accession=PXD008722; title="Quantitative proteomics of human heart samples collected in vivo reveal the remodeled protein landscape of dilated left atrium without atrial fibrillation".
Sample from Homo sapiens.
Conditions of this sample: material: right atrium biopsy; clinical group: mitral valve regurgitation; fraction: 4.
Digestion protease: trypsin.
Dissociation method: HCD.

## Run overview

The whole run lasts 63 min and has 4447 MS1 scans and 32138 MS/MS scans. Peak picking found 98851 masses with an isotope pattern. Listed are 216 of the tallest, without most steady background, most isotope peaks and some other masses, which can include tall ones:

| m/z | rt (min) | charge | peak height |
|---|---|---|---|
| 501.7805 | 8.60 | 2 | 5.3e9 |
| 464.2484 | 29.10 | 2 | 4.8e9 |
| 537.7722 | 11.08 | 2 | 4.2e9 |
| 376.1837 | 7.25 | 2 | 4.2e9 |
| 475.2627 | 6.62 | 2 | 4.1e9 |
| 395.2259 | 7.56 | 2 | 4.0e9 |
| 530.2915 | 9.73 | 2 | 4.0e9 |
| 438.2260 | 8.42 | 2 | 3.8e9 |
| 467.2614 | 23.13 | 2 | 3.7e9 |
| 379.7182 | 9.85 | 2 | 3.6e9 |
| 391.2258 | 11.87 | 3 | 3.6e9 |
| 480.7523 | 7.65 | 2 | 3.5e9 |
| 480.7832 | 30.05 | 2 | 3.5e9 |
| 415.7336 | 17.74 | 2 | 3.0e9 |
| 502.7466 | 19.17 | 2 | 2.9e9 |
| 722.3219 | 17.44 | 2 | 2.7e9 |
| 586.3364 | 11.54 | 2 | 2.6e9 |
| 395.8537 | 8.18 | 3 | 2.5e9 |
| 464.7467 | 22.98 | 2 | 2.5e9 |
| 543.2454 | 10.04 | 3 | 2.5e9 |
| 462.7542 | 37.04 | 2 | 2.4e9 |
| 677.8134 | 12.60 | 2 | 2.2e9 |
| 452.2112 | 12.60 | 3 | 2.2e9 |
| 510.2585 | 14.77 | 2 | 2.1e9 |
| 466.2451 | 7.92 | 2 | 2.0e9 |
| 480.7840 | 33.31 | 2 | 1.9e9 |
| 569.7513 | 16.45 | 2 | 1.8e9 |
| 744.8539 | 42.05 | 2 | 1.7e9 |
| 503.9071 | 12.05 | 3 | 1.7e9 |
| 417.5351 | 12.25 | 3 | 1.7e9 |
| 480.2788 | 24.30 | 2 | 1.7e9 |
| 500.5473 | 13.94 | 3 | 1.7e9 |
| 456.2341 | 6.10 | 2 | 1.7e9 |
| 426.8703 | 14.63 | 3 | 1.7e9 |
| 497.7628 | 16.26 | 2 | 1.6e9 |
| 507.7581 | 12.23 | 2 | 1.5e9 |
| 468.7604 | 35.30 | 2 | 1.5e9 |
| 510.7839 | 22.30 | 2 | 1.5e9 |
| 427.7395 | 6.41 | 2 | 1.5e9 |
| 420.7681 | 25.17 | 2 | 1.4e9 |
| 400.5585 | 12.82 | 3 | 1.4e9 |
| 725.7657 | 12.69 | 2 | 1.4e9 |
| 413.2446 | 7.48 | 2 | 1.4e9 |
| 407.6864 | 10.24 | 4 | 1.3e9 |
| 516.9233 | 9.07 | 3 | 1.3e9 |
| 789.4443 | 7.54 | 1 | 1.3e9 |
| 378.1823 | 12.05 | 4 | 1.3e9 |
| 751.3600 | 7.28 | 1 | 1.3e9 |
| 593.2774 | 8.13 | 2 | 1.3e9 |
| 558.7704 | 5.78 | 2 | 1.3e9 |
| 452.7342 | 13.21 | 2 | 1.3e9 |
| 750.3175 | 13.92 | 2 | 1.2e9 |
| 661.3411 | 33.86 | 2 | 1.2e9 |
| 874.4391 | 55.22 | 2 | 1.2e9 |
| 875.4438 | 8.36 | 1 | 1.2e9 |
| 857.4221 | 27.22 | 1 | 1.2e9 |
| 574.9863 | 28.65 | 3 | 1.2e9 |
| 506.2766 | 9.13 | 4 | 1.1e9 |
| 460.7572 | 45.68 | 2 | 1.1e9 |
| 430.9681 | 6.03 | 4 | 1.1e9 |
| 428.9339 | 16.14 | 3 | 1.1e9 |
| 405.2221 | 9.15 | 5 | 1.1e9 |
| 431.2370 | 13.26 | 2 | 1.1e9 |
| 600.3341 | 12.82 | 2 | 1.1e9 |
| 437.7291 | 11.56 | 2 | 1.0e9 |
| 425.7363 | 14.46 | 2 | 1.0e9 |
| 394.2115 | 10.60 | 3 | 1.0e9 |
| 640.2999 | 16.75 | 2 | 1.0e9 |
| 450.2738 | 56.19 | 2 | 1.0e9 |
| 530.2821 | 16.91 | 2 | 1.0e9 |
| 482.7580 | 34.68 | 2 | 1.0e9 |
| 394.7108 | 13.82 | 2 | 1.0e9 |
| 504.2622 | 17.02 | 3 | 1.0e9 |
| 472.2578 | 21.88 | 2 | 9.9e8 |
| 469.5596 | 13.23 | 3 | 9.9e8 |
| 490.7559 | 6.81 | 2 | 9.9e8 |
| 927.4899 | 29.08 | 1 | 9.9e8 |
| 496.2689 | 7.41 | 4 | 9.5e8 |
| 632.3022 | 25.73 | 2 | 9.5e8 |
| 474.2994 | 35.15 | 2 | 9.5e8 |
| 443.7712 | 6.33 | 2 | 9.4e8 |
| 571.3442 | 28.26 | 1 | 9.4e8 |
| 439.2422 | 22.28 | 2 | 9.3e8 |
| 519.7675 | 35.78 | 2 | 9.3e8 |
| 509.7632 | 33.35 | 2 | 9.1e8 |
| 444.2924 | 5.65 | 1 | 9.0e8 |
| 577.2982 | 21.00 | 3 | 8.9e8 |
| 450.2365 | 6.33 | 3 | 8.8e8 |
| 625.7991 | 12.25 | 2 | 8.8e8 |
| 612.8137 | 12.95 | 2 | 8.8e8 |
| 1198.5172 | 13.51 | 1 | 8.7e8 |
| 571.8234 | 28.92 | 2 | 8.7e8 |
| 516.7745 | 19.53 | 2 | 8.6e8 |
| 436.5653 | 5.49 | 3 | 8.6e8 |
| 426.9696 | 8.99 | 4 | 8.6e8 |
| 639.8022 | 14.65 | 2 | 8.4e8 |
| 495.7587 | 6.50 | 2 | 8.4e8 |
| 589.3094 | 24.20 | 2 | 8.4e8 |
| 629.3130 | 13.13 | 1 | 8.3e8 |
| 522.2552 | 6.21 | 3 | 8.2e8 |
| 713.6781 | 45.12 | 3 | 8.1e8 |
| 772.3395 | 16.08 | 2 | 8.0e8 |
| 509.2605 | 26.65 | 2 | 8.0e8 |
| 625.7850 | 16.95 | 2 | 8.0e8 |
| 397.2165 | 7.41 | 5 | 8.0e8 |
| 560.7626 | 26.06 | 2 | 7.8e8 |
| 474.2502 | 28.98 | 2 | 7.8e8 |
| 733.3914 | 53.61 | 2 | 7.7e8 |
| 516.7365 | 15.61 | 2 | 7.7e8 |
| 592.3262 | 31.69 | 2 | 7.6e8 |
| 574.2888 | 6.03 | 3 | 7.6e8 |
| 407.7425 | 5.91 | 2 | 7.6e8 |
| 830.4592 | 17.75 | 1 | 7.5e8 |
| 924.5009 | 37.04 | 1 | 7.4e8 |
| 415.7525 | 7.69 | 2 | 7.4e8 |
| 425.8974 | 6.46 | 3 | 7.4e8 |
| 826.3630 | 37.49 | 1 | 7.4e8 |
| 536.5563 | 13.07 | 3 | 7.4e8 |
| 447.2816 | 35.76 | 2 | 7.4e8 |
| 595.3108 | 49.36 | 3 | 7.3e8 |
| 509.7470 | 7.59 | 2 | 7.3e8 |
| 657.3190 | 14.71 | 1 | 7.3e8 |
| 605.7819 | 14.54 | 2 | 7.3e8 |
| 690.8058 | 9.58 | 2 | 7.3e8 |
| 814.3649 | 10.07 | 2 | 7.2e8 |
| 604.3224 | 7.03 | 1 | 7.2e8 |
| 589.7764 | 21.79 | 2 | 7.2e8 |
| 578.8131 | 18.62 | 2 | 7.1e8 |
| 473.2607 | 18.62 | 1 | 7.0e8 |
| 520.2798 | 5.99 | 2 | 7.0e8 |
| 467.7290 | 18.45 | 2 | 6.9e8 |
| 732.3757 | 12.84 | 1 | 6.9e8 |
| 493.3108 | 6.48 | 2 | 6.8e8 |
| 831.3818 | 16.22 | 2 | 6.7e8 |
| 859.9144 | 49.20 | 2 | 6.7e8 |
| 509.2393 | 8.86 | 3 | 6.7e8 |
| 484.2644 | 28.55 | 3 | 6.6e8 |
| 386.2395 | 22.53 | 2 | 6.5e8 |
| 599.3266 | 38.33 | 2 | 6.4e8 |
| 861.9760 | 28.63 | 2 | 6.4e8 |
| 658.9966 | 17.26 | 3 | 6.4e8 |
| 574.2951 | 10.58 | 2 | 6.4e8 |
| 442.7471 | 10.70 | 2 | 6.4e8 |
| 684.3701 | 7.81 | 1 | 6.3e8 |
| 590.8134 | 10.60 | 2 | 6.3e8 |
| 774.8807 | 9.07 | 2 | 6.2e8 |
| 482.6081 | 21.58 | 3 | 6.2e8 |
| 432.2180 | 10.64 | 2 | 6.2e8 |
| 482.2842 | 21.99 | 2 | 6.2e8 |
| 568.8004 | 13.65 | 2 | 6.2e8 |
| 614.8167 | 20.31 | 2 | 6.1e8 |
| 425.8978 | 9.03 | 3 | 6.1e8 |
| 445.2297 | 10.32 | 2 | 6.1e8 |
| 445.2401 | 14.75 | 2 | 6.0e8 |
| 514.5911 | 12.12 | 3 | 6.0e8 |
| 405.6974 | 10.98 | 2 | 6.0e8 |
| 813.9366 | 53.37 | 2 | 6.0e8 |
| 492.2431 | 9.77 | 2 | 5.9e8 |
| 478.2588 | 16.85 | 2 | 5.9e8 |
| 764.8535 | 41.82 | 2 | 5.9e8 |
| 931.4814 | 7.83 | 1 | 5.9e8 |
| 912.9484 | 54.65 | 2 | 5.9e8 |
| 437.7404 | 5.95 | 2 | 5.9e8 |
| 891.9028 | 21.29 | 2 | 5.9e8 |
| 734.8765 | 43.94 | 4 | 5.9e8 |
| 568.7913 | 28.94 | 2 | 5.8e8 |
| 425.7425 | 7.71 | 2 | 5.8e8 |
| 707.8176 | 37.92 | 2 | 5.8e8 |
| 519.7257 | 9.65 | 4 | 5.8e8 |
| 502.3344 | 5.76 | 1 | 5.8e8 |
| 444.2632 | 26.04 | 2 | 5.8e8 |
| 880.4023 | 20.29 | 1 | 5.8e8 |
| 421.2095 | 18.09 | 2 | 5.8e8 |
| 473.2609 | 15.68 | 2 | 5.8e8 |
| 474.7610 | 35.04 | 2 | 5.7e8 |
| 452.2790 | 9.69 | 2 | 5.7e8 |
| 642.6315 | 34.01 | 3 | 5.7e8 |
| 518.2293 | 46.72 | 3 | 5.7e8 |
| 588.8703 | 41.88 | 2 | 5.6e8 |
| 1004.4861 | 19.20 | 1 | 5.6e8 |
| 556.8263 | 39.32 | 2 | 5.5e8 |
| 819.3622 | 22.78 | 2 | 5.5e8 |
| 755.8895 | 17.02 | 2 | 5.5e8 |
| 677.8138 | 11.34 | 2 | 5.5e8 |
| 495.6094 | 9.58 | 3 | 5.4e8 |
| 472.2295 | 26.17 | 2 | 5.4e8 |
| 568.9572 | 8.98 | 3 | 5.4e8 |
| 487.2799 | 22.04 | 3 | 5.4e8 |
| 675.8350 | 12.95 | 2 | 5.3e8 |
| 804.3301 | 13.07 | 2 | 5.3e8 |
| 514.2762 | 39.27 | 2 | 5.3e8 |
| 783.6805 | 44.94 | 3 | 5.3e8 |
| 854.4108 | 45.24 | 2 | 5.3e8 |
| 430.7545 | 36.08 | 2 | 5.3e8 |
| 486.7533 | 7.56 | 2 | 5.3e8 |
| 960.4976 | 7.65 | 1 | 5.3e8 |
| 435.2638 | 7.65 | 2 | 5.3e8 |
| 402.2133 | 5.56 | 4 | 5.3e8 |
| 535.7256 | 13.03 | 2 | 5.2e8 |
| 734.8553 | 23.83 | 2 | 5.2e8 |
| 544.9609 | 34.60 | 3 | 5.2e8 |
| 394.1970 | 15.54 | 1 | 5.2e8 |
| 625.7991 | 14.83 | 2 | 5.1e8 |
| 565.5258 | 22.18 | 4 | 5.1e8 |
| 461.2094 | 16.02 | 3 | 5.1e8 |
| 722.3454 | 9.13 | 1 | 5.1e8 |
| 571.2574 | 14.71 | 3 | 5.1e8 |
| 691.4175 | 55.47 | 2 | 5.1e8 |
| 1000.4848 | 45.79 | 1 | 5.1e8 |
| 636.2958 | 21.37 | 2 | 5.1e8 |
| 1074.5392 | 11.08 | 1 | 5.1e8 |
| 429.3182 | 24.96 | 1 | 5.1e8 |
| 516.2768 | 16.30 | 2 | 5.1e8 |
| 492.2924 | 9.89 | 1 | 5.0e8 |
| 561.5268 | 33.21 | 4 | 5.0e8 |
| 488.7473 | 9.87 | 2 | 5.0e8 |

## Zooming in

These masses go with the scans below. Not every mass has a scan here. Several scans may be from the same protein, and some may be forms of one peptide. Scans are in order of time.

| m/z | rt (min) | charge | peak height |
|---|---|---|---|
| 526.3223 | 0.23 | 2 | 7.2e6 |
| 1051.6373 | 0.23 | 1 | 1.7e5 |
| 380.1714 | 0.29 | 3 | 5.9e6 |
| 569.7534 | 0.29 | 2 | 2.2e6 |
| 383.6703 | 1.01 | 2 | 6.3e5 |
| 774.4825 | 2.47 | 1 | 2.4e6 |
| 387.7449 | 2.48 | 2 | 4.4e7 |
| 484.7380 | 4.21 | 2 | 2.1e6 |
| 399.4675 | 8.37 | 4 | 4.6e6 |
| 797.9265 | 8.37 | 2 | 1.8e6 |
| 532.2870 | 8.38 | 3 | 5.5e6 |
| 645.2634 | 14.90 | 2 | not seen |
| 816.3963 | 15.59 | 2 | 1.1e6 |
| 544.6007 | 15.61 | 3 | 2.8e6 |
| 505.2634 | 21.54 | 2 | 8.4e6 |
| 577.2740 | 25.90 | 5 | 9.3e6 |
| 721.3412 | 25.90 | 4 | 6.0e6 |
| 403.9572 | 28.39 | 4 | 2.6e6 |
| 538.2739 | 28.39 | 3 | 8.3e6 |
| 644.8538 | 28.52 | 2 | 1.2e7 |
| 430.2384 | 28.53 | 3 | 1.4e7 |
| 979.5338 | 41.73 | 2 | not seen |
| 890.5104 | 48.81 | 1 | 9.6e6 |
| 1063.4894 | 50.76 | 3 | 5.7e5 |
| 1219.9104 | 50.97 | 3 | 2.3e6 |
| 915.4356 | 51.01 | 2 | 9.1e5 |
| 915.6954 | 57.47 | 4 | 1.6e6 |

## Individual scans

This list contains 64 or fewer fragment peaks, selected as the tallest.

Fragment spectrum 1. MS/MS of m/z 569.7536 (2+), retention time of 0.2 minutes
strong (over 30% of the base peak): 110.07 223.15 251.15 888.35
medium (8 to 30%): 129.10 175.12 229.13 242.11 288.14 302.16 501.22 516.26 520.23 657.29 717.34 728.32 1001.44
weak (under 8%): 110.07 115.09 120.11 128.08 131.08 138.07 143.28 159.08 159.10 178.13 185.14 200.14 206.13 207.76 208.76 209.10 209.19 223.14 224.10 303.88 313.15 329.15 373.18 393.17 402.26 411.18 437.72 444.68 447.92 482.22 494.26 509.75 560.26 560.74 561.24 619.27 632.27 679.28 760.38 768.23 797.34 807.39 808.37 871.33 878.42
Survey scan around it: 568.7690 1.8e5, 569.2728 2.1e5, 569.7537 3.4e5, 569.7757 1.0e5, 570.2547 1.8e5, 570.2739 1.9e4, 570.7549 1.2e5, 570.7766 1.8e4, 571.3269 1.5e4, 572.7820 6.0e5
Peak annotations: 175.12 = y1 +R; 520.23 = y4 +GQC(cam); 657.29 = y5 +H; 329.15 = y5++; 728.32 = y6 +A; 888.35 = y7 +C(cam); 444.68 = y7++; 1001.44 = y8 +L; 501.22 = y8++; 251.15 = b2 +HL; 411.18 = b3 +C(cam); 482.22 = b4 +A; 619.27 = b5 +H; 871.33 = y7-NH3; 393.17 = b3-H2O; 223.15 = a2; 561.24 = precursor-NH3++; 209.10 = AH internal; 110.07 = Imm-H
Top candidate: HLC(cam)AHGQC(cam)R (99%)

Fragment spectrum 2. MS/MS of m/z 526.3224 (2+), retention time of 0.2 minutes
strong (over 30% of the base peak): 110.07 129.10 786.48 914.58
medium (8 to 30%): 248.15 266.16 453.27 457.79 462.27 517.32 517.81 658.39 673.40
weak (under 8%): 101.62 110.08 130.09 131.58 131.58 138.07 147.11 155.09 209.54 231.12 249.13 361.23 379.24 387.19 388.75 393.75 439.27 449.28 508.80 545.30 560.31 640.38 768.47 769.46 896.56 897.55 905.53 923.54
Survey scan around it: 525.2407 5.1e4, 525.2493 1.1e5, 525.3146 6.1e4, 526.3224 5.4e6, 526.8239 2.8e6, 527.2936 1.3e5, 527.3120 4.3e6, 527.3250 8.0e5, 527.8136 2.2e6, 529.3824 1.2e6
Peak annotations: 147.11 = y1 +K; 560.31 = y4 +RQE; 673.40 = y5 +L; 786.48 = y6 +L; 393.75 = y6++; 914.58 = y7 +K; 457.79 = y7++; 266.16 = b2 +HK; 379.24 = b3 +L; 388.75 = b6++ +LRQ; 905.53 = b7 +E; 453.27 = b7++; 129.10 = y1-H2O; 130.09 = y1-NH3; 387.19 = y3-NH3; 768.47 = y6-H2O; 769.46 = y6-NH3; 896.56 = y7-H2O; 897.55 = y7-NH3; 449.28 = y7-NH3++; 248.15 = b2-H2O; 249.13 = b2-NH3; 361.23 = b3-H2O; 517.32 = precursor-H2O++; 517.81 = precursor-NH3++; 110.07 = Imm-H
Top candidate: HKLLRQEK (99%)

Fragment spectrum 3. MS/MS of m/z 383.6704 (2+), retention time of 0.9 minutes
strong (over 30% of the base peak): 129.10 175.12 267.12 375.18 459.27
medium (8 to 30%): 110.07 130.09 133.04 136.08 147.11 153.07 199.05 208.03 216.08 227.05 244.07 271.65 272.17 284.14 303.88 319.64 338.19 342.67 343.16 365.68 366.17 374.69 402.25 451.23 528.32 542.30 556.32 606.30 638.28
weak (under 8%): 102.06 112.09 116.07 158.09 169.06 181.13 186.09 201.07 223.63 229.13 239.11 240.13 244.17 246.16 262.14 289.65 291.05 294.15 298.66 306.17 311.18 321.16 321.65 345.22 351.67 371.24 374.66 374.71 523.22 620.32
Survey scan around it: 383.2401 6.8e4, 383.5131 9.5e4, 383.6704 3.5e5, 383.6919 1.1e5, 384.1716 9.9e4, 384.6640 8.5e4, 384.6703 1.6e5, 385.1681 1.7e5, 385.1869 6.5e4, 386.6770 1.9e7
Peak annotations: 175.12 = y1 +R; 246.16 = y2 +A; 345.22 = y3 +V; 402.25 = y4 +G; 459.27 = y5 +G; 606.30 = y6 +M(ox); 158.09 = y1-NH3; 229.13 = y2-NH3; 542.30 = y6-CH4SO; 244.07 = b2-CH4SO; 133.04 = a1; 351.67 = precursor-CH4SO++; 374.66 = precursor-H2O++; 112.09 = Imm-R-NH3
Top candidate: C(cam)M(ox)GGVAR (99%)

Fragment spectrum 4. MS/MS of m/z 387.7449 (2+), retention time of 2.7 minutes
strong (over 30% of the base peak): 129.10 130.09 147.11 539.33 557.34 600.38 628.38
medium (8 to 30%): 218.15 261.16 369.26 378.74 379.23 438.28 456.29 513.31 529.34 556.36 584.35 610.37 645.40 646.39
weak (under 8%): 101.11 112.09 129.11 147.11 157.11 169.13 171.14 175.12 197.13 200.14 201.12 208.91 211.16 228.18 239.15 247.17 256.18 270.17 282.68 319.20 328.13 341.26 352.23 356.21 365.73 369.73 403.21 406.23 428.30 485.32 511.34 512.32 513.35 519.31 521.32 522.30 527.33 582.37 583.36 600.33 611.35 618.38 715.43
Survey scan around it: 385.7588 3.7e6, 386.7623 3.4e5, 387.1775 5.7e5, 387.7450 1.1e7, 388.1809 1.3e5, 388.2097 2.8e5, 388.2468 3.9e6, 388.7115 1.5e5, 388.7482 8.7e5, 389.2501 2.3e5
Peak annotations: 147.11 = y1 +K; 218.15 = y2 +A; 319.20 = y3 +T; 406.23 = y4 +S; 519.31 = y5 +I; 618.38 = y6 +V; 256.18 = b2 +RV; 369.26 = b3 +I; 456.29 = b4 +S; 557.34 = b5 +T; 628.38 = b6 +A; 129.10 = y1-H2O; 130.09 = y1-NH3; 200.14 = y2-H2O; 201.12 = y2-NH3; 239.15 = b2-NH3; 352.23 = b3-NH3; 438.28 = b4-H2O; 539.33 = b5-H2O; 270.17 = b5-H2O++; 610.37 = b6-H2O; 611.35 = b6-NH3; 228.18 = a2; 341.26 = a3; 428.30 = a4; 529.34 = a5; 600.38 = a6; 378.74 = precursor-H2O++; 379.23 = precursor-NH3++; 101.11 = Imm-K; 112.09 = Imm-R-NH3
Top candidate: RVISTAK (99%)

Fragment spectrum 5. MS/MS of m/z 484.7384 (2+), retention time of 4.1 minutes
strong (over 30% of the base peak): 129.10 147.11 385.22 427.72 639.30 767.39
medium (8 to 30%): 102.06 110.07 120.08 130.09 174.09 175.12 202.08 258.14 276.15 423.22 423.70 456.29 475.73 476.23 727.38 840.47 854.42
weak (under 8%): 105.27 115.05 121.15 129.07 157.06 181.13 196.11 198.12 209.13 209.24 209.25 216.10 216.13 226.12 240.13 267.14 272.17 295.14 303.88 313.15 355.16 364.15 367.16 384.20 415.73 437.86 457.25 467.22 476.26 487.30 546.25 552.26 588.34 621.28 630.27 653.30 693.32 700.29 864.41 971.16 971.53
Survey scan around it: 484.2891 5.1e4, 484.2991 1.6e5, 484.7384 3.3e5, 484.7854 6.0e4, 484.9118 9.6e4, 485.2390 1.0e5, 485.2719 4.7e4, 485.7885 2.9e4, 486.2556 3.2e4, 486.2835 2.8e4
Peak annotations: 147.11 = y1 +K; 276.15 = y2 +E; 423.22 = y3 +F; 552.26 = y4 +E; 639.30 = y5 +S; 767.39 = y6 +K; 384.20 = y6++; 854.42 = y7 +S; 427.72 = y7++; 202.08 = b2 +NS; 546.25 = b5 +KSE; 693.32 = b6 +F; 129.10 = y1-H2O; 130.09 = y1-NH3; 258.14 = y2-H2O; 621.28 = y5-H2O; 313.15 = b3-NH3; 174.09 = a2; 475.73 = precursor-H2O++; 476.23 = precursor-NH3++; 198.12 = SK-H2O internal; 216.13 = SK internal; 364.15 = SEF internal; 102.06 = Imm-E; 120.08 = Imm-F
Top candidate: NSKSEFEK (99%)

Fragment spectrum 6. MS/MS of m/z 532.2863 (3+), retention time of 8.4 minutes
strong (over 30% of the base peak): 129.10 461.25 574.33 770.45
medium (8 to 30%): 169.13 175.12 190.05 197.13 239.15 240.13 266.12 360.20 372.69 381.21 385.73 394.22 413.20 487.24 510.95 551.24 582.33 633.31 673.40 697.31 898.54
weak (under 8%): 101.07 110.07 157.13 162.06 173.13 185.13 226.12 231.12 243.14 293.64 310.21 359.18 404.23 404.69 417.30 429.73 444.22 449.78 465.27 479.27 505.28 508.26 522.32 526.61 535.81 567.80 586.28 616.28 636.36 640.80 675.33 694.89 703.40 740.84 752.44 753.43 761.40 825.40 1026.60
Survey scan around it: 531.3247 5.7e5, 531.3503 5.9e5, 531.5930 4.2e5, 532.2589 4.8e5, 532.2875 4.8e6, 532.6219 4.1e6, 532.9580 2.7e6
Peak annotations: 175.12 = y1 +R; 360.20 = y3 +GQ; 461.25 = y4 +T; 231.12 = y4++; 574.33 = y5 +L; 673.40 = y6 +V; 770.45 = y7 +P; 385.73 = y7++; 898.54 = y8 +K; 449.78 = y8++; 1026.60 = y9 +Q; 582.33 = y10++ +H; 703.40 = y12++ +NK; 190.05 = b1 +(ac)-M(ox); 697.31 = b5; 825.40 = b6 +K; 413.20 = b6++; 567.80 = b9++ +PVL; 444.22 = y4-NH3; 752.44 = y7-H2O; 753.43 = y7-NH3; 694.89 = y12-NH3++; 551.24 = b4-H2O; 633.31 = b5-CH4SO; 761.40 = b6-CH4SO; 404.69 = b6-NH3++; 162.06 = a1; 510.95 = precursor-CH4SO+++; 526.61 = precursor-NH3+++; 169.13 = PV-CO internal; 197.13 = PV internal; 243.14 = NK internal; 266.12 = HQ internal; 310.21 = PVL internal; 394.22 = KHQ internal; 508.26 = NKHQ internal; 522.32 = KHQK internal; 101.07 = Imm-Q; 110.07 = Imm-H
Top candidate: (ac)-M(ox)NKHQKPVLTGQR (99%)

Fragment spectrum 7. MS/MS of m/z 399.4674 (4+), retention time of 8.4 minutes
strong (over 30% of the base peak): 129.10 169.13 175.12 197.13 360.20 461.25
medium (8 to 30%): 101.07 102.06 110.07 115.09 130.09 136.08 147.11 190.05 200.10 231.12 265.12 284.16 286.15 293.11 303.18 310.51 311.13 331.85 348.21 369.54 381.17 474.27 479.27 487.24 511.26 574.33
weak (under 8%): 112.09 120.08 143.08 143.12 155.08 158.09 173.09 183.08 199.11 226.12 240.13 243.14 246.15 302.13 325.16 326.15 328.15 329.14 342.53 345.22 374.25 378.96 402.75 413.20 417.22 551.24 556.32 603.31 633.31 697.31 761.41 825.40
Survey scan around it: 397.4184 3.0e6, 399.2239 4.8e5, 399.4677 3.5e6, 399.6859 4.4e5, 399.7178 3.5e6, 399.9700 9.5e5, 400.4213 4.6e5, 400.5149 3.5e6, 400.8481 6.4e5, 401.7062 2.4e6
The same neutral mass as scan 6, at another charge and at about the same time. The peaks in common include that scan's b5, b6, b6++, y1, y3, y4, y4++ and y5.
Peak annotations: 175.12 = y1 +R; 303.18 = y2 +Q; 360.20 = y3 +G; 461.25 = y4 +T; 231.12 = y4++; 574.33 = y5 +L; 190.05 = b1 +(ac)-M(ox); 697.31 = b5; 825.40 = b6 +K; 413.20 = b6++; 511.26 = b8++ +PV; 158.09 = y1-NH3; 286.15 = y2-NH3; 556.32 = y5-H2O; 551.24 = b4-H2O; 633.31 = b5-CH4SO; 761.41 = b6-CH4SO; 101.07 = Imm-Q; 110.07 = Imm-H; 112.09 = Imm-R-NH3
Top candidate: (ac)-M(ox)NKHQKPVLTGQR (99%)

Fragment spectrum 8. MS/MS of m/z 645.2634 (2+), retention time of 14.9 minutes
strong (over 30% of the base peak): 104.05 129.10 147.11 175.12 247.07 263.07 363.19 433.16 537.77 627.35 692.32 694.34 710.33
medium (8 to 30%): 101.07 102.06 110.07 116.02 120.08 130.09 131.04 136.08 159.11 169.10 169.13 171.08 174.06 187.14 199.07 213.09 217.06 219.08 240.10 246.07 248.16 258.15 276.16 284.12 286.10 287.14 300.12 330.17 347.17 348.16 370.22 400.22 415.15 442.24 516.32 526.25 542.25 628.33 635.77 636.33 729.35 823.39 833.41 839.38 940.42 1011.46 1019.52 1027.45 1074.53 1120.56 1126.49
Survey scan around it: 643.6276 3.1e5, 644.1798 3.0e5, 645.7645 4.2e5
Peak annotations: 147.11 = y1 +K; 276.16 = y2 +E; 363.19 = y3 +S; 526.25 = y4 +Y; 710.33 = y6 +P(ox)A; 839.38 = y7 +E; 940.42 = y8 +T; 1027.45 = y9 +S; 263.07 = b2 +M(ox)D; 129.10 = y1-H2O; 130.09 = y1-NH3; 258.15 = y2-H2O; 692.32 = y6-H2O; 199.07 = b2-CH4SO; 286.10 = b3-CH4SO; 348.16 = P(ox)AY internal; 433.16 = DSTE internal; 102.06 = Imm-E; 104.05 = Imm-M; 136.08 = Imm-Y
Top candidate: M(ox)DSTEP(ox)AYSEK (70%)

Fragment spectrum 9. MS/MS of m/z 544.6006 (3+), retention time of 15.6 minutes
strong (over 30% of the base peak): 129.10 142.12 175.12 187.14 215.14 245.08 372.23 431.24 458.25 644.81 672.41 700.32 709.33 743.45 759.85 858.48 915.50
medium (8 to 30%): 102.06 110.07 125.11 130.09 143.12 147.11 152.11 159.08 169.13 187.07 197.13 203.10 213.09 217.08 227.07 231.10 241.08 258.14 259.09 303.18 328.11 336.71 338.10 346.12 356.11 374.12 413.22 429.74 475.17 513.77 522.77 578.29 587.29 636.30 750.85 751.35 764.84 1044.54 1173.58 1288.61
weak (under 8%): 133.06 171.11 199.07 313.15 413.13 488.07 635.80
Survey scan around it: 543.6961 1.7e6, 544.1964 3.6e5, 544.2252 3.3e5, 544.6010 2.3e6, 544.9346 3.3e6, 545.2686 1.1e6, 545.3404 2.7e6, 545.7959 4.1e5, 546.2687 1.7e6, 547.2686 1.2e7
Peak annotations: 175.12 = y1 +R; 303.18 = y2 +Q; 431.24 = y3 +Q; 672.41 = y5 +KL; 336.71 = y5++; 743.45 = y6 +A; 372.23 = y6++; 858.48 = y7 +N(deam); 429.74 = y7++; 915.50 = y8 +G; 458.25 = y8++; 1044.54 = y9 +E; 522.77 = y9++; 1173.58 = y10 +E; 587.29 = y10++; 1288.61 = y11 +D; 644.81 = y11++; 709.33 = y12++ +E; 759.85 = y13++ +T; 215.14 = b2 +LT; 413.22 = y3-H2O; 513.77 = y9-H2O++; 578.29 = y10-H2O++; 635.80 = y11-H2O++; 636.30 = y11-NH3++; 700.32 = y12-H2O++; 750.85 = y13-H2O++; 751.35 = y13-NH3++; 197.13 = b2-H2O; 187.14 = a2; 159.08 = EG-CO internal; 187.07 = EG internal; 203.10 = TE-CO internal; 213.09 = TE-H2O internal; 217.08 = ED-CO internal; 227.07 = ED-H2O internal; 231.10 = TE internal; 241.08 = EE-H2O internal; 245.08 = ED internal; 259.09 = EE internal; 328.11 = TED-H2O internal; 346.12 = TED internal; 356.11 = EDE-H2O internal; 374.12 = EDE internal; 475.17 = TEDE internal; 102.06 = Imm-E
Top candidate: LTEDEEGN(deam)AKLQQR (99%)

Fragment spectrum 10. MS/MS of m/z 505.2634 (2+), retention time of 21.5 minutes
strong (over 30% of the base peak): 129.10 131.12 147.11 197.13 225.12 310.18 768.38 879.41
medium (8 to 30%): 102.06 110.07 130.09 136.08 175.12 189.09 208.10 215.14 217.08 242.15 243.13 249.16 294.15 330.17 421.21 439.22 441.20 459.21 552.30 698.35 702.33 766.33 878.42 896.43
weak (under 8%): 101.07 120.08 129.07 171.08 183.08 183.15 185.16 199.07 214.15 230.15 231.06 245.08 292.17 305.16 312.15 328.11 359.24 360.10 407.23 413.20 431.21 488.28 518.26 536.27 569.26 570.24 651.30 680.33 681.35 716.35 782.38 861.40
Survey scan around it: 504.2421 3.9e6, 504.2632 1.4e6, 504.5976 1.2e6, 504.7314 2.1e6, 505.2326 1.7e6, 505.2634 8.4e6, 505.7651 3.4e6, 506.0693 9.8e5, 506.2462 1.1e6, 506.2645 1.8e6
Peak annotations: 147.11 = y1 +K; 310.18 = y2 +Y; 439.22 = y3 +E; 552.30 = y4 +L; 681.35 = y5 +E; 768.38 = y6 +S; 896.43 = y7 +Q; 242.15 = b2 +LQ; 129.10 = y1-H2O; 130.09 = y1-NH3; 292.17 = y2-H2O; 421.21 = y3-H2O; 878.42 = y7-H2O; 879.41 = y7-NH3; 225.12 = b2-NH3; 312.15 = b3-NH3; 441.20 = b4-NH3; 214.15 = a2; 189.09 = SE-CO internal; 199.07 = SE-H2O internal; 215.14 = EL-CO internal; 217.08 = SE internal; 243.13 = EL internal; 330.17 = SEL internal; 459.21 = SELE internal; 101.07 = Imm-Q; 102.06 = Imm-E; 136.08 = Imm-Y
Top candidate: LQSELEYK (99%)

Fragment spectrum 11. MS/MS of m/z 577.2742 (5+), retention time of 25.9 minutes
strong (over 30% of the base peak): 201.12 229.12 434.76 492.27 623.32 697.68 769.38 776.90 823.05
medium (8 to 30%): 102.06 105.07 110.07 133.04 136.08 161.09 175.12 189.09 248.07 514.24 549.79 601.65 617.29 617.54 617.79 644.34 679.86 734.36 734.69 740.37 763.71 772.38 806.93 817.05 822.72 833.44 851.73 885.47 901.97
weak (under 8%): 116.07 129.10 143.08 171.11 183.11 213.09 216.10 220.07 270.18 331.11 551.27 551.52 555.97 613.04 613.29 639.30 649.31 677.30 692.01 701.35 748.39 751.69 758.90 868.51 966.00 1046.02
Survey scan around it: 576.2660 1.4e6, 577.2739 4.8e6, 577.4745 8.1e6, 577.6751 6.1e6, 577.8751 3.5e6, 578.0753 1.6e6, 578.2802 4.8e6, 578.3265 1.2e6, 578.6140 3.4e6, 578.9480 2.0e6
Peak annotations: 175.12 = y1 +R; 868.51 = y8; 434.76 = y8++; 492.27 = y9++ +D; 549.79 = y10++ +D; 623.32 = y11++ +F; 679.86 = y12++ +I; 748.39 = y13++ +H; 776.90 = y14++ +G; 833.44 = y15++ +L; 555.97 = y15+++; 901.97 = y16++ +H; 601.65 = y16+++; 966.00 = y18++ +GA; 644.34 = y18+++; 1046.02 = y19++ +C(cam); 697.68 = y19+++; 740.37 = y20+++ +Q; 769.38 = y21+++ +S; 822.72 = y22+++ +C(cam); 851.73 = y23+++ +S; 229.12 = b2 +VE; 201.12 = a2; 161.09 = TS-CO internal; 171.11 = LG internal; 189.09 = TS internal; 216.10 = SQ internal; 220.07 = SC(cam)-CO internal; 248.07 = SC(cam) internal; 102.06 = Imm-E; 110.07 = Imm-H; 133.04 = Imm-C(cam); 823.05 = y22+++ 13C
Top candidate: VETSC(cam)SQC(cam)GAHLGHIFDDGPRPTGKR (99%)

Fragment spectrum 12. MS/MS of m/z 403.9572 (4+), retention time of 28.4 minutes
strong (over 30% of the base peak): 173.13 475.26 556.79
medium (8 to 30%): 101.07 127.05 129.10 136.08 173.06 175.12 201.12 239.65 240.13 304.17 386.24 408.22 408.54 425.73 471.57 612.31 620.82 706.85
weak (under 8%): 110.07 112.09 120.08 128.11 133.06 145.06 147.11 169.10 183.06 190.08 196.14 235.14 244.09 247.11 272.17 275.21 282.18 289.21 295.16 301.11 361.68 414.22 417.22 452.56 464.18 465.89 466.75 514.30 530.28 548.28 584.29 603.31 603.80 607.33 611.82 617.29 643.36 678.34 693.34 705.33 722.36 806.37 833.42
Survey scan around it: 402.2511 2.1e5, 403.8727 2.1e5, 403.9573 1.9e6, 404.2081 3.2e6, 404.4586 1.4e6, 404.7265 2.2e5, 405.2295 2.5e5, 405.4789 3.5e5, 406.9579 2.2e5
Peak annotations: 175.12 = y1 +R; 239.65 = y3++ +FR; 607.33 = y4 +E; 304.17 = y4++; 722.36 = y5 +D; 361.68 = y5++; 425.73 = y6++ +K; 475.26 = y7++ +V; 556.79 = y8++ +Y; 620.82 = y9++ +Q; 414.22 = y9+++; 678.34 = y10++ +D; 452.56 = y10+++; 706.85 = y11++ +G; 471.57 = y11+++; 201.12 = b2 +SL; 295.16 = y4-H2O++; 705.33 = y5-NH3; 833.42 = y6-NH3; 417.22 = y6-NH3++; 466.75 = y7-NH3++; 548.28 = y8-NH3++; 611.82 = y9-H2O++; 612.31 = y9-NH3++; 240.13 = b3-H2O; 173.13 = a2; 145.06 = GD-CO internal; 173.06 = GD internal; 244.09 = DQ internal; 301.11 = GDQ internal; 464.18 = GDQY internal; 101.07 = Imm-Q; 112.09 = Imm-R-NH3; 120.08 = Imm-F; 136.08 = Imm-Y
Top candidate: SLGDQYVKDEFRR (99%)

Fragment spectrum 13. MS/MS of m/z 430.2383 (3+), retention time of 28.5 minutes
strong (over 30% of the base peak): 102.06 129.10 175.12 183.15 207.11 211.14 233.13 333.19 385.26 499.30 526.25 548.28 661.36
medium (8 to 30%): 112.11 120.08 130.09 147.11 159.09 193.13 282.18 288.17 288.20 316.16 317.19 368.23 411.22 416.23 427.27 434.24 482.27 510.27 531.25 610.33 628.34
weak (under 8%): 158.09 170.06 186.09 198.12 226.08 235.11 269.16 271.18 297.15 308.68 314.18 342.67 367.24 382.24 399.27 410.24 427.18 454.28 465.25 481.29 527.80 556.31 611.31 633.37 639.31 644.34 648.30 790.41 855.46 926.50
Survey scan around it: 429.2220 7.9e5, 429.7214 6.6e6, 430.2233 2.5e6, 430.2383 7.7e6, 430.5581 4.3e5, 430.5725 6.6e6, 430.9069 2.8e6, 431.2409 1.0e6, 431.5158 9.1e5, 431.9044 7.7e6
Peak annotations: 175.12 = y1 +R; 288.20 = y2 +I; 385.26 = y3 +P; 193.13 = y3++; 499.30 = y4 +N; 628.34 = y5 +E; 855.46 = y7 +NL; 926.50 = y8 +A; 527.80 = y9++ +K; 235.11 = b2 +SF; 434.24 = b4 +KA; 548.28 = b5 +N; 661.36 = b6 +L; 790.41 = b7 +E; 158.09 = y1-NH3; 271.18 = y2-NH3; 367.24 = y3-H2O; 368.23 = y3-NH3; 481.29 = y4-H2O; 482.27 = y4-NH3; 610.33 = y5-H2O; 611.31 = y5-NH3; 416.23 = b4-H2O; 531.25 = b5-NH3; 644.34 = b6-NH3; 207.11 = a2; 633.37 = a6; 183.15 = PI-CO internal; 186.09 = AN internal; 211.14 = PI internal; 314.18 = KAN internal; 427.27 = KANL internal; 102.06 = Imm-E; 120.08 = Imm-F
Top candidate: SFKANLENPIR (99%)

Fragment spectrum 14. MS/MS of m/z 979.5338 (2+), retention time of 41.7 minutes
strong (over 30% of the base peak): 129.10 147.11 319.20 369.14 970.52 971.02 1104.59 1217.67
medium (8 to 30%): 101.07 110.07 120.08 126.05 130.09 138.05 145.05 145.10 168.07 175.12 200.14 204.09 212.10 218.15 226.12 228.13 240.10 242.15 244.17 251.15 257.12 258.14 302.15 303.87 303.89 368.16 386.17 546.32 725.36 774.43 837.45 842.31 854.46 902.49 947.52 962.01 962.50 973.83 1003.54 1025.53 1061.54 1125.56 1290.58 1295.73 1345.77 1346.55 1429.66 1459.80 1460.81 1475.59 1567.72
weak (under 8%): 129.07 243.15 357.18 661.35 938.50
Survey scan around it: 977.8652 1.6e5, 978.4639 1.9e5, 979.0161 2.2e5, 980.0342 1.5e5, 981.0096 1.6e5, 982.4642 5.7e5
Peak annotations: 147.11 = y1 +K; 218.15 = y2 +A; 319.20 = y3 +T; 546.32 = y5 +QV; 661.35 = y6 +D; 774.43 = y7 +L; 902.49 = y8 +Q; 1003.54 = y9 +T; 1104.59 = y10 +T; 1217.67 = y11 +I; 1345.77 = y12 +K; 1459.80 = y13 +N; 257.12 = b2 +QQ; 386.17 = b3 +E; 129.10 = y1-H2O; 130.09 = y1-NH3; 200.14 = y2-H2O; 240.10 = b2-NH3; 368.16 = b3-H2O; 369.14 = b3-NH3; 837.45 = b7-NH3; 938.50 = b8-NH3; 101.07 = a1; 970.52 = precursor-H2O++; 971.02 = precursor-NH3++; 228.13 = LN internal; 242.15 = QL internal; 243.15 = NK internal; 357.18 = ELN internal; 1460.81 = y13 13C
Top candidate: QQELNKITTQLDQVTAK (99%)

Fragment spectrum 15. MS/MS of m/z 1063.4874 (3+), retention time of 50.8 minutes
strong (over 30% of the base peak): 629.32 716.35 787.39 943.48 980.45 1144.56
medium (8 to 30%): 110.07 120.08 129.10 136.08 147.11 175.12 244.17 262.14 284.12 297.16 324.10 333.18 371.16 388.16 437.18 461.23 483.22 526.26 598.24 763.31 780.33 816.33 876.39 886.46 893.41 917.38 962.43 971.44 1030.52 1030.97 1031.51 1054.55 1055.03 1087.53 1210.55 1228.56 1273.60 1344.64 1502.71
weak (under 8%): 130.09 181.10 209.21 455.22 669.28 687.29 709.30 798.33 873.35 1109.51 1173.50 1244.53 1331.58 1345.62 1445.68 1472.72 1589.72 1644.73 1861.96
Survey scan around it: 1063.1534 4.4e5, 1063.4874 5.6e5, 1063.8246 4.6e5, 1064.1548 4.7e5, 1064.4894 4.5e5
Peak annotations: 147.11 = y1 +K; 262.14 = y2 +D; 333.18 = y3 +A; 461.23 = y4 +Q; 629.32 = y6 +PA; 716.35 = y7 +S; 787.39 = y8 +A; 886.46 = y9 +V; 943.48 = y10 +G; 1030.52 = y11 +S; 1087.53 = y12 +G; 1144.56 = y13 +G; 1273.60 = y14 +E; 1344.64 = y15 +A; 1445.68 = y16 +T; 1502.71 = y17 +G; 1030.97 = y23++; 324.10 = b2 +YC(cam); 437.18 = b3 +I; 709.30 = b6 +NSA; 780.33 = b7 +A; 893.41 = b8 +L; 980.45 = b9 +S; 1228.56 = b11 +FT; 129.10 = y1-H2O; 130.09 = y1-NH3; 971.44 = y22-H2O++; 763.31 = b7-NH3; 876.39 = b8-NH3; 962.43 = b9-H2O; 1109.51 = b10-H2O; 1210.55 = b11-H2O; 284.12 = PAD internal; 297.16 = PAQ internal; 371.16 = PADS internal; 388.16 = C(cam)IN internal; 483.22 = PAQAD internal; 120.08 = Imm-F; 136.08 = Imm-Y
Top candidate: YC(cam)INSAALSFTPADSSGTAEGGSGVASPAQADK selected as M+1 (99%)

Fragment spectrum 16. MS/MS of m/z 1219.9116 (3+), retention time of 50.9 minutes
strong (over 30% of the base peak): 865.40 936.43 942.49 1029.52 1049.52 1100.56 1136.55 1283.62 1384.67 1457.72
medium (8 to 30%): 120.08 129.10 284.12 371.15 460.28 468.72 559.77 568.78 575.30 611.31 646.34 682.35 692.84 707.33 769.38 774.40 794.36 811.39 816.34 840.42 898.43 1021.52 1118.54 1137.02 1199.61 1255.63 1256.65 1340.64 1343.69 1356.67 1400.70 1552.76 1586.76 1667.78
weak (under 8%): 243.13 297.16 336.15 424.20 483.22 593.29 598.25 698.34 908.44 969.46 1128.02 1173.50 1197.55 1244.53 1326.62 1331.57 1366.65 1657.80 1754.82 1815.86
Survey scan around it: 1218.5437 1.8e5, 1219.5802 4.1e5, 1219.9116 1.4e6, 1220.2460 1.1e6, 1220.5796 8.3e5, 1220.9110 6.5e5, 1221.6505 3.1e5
Peak annotations: 460.28 = y4; 575.30 = y5 +D; 646.34 = y6 +A; 774.40 = y7 +Q; 942.49 = y9 +PA; 1029.52 = y10 +S; 1100.56 = y11 +A; 1256.65 = y13 +GV; 1343.69 = y14 +S; 1400.70 = y15 +G; 1457.72 = y16 +G; 1586.76 = y17 +E; 1657.80 = y18 +A; 1815.86 = y20 +GT; 908.44 = y20++; 1137.02 = y25++; 593.29 = b4; 707.33 = b5 +N; 794.36 = b6 +S; 865.40 = b7 +A; 936.43 = b8 +A; 468.72 = b8++; 1049.52 = b9 +L; 1136.55 = b10 +S; 568.78 = b10++; 1283.62 = b11 +F; 1384.67 = b12 +T; 692.84 = b12++; 1552.76 = b14 +PA; 1667.78 = b15 +D; 1754.82 = b16 +S; 243.13 = y2-H2O; 1128.02 = y25-H2O++; 424.20 = b7-H2O++; 1118.54 = b10-H2O; 559.77 = b10-H2O++; 1366.65 = b12-H2O; 1021.52 = a9; 1255.63 = a11; 1356.67 = a12; 284.12 = PAD internal; 297.16 = PAQ internal; 336.15 = SFT internal; 371.15 = PADS internal; 483.22 = PAQAD internal; 611.31 = PAQADK internal; 120.08 = Imm-F
Top candidate: RYC(cam)INSAALSFTPADSSGTAEGGSGVASPAQADKAEL selected as M+1 (99%)

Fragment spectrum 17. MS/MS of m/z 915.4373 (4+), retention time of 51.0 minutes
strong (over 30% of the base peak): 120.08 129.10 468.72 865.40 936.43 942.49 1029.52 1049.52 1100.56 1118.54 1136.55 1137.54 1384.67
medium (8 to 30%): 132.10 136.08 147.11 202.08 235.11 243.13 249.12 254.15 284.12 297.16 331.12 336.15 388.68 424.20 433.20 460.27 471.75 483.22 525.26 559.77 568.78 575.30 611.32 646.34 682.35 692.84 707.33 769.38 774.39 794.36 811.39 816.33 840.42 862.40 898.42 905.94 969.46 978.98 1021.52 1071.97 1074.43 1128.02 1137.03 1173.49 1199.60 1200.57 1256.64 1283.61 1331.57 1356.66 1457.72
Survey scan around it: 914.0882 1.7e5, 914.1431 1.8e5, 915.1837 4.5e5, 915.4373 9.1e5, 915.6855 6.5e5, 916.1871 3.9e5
Peak annotations: 132.10 = y1 +L; 460.27 = y4 +KAE; 575.30 = y5 +D; 646.34 = y6 +A; 774.39 = y7 +Q; 942.49 = y9 +PA; 471.75 = y9++; 1029.52 = y10 +S; 1100.56 = y11 +A; 1256.64 = y13 +GV; 1457.72 = y16 +GGS; 1137.03 = y25++; 707.33 = b5; 794.36 = b6 +S; 865.40 = b7 +A; 433.20 = b7++; 936.43 = b8 +A; 468.72 = b8++; 1049.52 = b9 +L; 525.26 = b9++; 1136.55 = b10 +S; 568.78 = b10++; 1283.61 = b11 +F; 1384.67 = b12 +T; 692.84 = b12++; 243.13 = y2-H2O; 1128.02 = y25-H2O++; 388.68 = b6-H2O++; 424.20 = b7-H2O++; 1118.54 = b10-H2O; 559.77 = b10-H2O++; 1021.52 = a9; 1356.66 = a12; 202.08 = NS internal; 235.11 = SF internal; 249.12 = FT internal; 284.12 = PAD internal; 297.16 = PAQ internal; 331.12 = EGGS internal; 336.15 = SFT internal; 483.22 = PAQAD internal; 611.32 = PAQADK internal; 120.08 = Imm-F; 136.08 = Imm-Y; 1137.54 = y25++ 13C
Top candidate: RYC(cam)INSAALSFTPADSSGTAEGGSGVASPAQADKAEL selected as M+2 (99%)

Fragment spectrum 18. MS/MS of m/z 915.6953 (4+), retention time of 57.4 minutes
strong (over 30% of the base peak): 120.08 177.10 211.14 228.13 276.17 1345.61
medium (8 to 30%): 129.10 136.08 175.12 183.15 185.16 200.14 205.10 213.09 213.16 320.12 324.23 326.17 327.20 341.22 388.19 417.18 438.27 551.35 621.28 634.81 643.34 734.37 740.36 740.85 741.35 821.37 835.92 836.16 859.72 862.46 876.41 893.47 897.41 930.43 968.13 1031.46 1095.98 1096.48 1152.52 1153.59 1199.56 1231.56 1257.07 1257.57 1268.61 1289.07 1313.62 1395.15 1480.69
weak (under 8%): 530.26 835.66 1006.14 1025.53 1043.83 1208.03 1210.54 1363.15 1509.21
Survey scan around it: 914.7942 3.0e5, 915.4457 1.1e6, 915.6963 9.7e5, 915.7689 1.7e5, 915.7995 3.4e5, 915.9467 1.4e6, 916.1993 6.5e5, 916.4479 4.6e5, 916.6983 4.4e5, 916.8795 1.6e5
Peak annotations: 175.12 = y1 +R; 276.17 = y2 +T; 621.28 = y5 +TED; 734.37 = y6 +L; 862.46 = y7 +K; 1025.53 = y8 +Y; 1153.59 = y9 +Q; 1268.61 = y10 +D; 634.81 = y10++; 1480.69 = y12 +PD; 740.85 = y12++; 876.41 = y14++ +RD; 1031.46 = y16++ +YM(ox); 1095.98 = y17++ +E; 1152.52 = y18++ +I; 1231.56 = y20++ +GT; 821.37 = y20+++; 1289.07 = y21++ +D; 859.72 = y21+++; 1345.61 = y22++ +L; 897.41 = y22+++; 1395.15 = y23++ +V; 930.43 = y23+++; 968.13 = y24+++ +L; 1006.14 = y25+++ +N; 1043.83 = y26+++ +L; 835.66 = y28++++ +PL; 205.10 = b2 +GF; 320.12 = b3 +D; 417.18 = b4 +P; 530.26 = b5 +L; 643.34 = b6 +L; 1199.56 = y20-CH4SO++; 1257.07 = y21-CH4SO++; 1313.62 = y22-CH4SO++; 1363.15 = y23-CH4SO++; 740.36 = b7-NH3; 177.10 = a2; 183.15 = PL-CO internal; 185.16 = LV-CO internal; 200.14 = LN-CO internal; 211.14 = PL internal; 213.09 = DP internal; 213.16 = LV internal; 228.13 = LN internal; 324.23 = PLL internal; 326.17 = DPL internal; 327.20 = NLV internal; 341.22 = LLN internal; 438.27 = PLLN internal; 551.35 = PLLNL internal; 120.08 = Imm-F; 136.08 = Imm-Y; 741.35 = y12++ 13C; 835.92 = y28++++ 13C; 836.16 = y28++++ 13C2; 1096.48 = y17++ 13C; 1257.57 = y21-CH4SO++ 13C
Top candidate: GFDPLLNLVLDGTIEYM(ox)RDPDDQYKLTEDTR selected as M+1 (95%)

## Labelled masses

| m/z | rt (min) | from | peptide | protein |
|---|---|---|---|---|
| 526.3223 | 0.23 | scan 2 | HKLLRQEK | SUCLG1 |
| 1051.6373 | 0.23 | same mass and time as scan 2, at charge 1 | HKLLRQEK | SUCLG1 |
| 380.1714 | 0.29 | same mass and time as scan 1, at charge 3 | HLC(cam)AHGQC(cam)R | LTBP1 |
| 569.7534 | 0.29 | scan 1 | HLC(cam)AHGQC(cam)R | LTBP1 |
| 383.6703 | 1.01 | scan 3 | C(cam)M(ox)GGVAR | NT5E |
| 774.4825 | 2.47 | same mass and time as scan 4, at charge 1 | RVISTAK | RIDA |
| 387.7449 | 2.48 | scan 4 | RVISTAK | RIDA |
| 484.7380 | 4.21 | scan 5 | NSKSEFEK | EEA1 |
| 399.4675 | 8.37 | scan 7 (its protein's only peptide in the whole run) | (ac)-M(ox)NKHQKPVLTGQR | BZW2 (rests on one peptide) |
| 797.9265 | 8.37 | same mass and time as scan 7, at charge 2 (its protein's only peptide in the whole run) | (ac)-M(ox)NKHQKPVLTGQR | BZW2 (rests on one peptide) |
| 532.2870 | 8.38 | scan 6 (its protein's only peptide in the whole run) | (ac)-M(ox)NKHQKPVLTGQR | BZW2 (rests on one peptide) |
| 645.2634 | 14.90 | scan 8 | M(ox)DSTEP(ox)AYSEK (uncertain) | EEF1A2, if the peptide is right |
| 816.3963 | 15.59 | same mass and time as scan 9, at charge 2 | LTEDEEGN(deam)AKLQQR | PDHX |
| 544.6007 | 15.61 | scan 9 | LTEDEEGN(deam)AKLQQR | PDHX |
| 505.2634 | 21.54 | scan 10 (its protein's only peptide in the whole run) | LQSELEYK | NRAP (rests on one peptide) |
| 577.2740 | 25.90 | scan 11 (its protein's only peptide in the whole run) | VETSC(cam)SQC(cam)GAHLGHIFDDGPRPTGKR | MSRB3 (rests on one peptide) |
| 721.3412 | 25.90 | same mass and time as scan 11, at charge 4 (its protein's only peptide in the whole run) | VETSC(cam)SQC(cam)GAHLGHIFDDGPRPTGKR | MSRB3 (rests on one peptide) |
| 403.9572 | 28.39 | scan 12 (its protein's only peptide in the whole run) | SLGDQYVKDEFRR | SDHAF3 (rests on one peptide) |
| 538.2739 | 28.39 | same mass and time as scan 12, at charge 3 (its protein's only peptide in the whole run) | SLGDQYVKDEFRR | SDHAF3 (rests on one peptide) |
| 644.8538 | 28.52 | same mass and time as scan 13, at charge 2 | SFKANLENPIR | PDHX |
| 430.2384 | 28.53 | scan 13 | SFKANLENPIR | PDHX |
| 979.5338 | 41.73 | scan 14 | QQELNKITTQLDQVTAK | EEA1 |
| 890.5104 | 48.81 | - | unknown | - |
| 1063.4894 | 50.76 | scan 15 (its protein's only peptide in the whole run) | YC(cam)INSAALSFTPADSSGTAEGGSGVASPAQADK selected as M+1 | MSRB3 (rests on one peptide) |
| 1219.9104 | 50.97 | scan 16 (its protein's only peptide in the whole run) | RYC(cam)INSAALSFTPADSSGTAEGGSGVASPAQADKAEL selected as M+1 | MSRB3 (rests on one peptide) |
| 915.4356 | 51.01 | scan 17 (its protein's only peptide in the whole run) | RYC(cam)INSAALSFTPADSSGTAEGGSGVASPAQADKAEL selected as M+2 | MSRB3 (rests on one peptide) |
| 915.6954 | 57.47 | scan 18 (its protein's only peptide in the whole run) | GFDPLLNLVLDGTIEYM(ox)RDPDDQYKLTEDTR selected as M+1 | LSM7 (rests on one peptide) |

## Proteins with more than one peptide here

- Scans 5 and 14: 2 peptides of Early endosome antigen 1 (EEA1, Q15075). These scans cover residues 680-696 and 871-878 of its 1411 residues.
- Scans 9 and 13: 2 peptides of Pyruvate dehydrogenase protein X component, mitochondrial (PDHX, O00330). These scans cover residues 451-464 and 489-499 of its 501 residues.
- Scans 11, 15, 16 and 17: 3 peptides of Methionine-R-sulfoxide reductase B3 (MSRB3, Q8IXL7). These scans cover residues 131-192 of its 192 residues.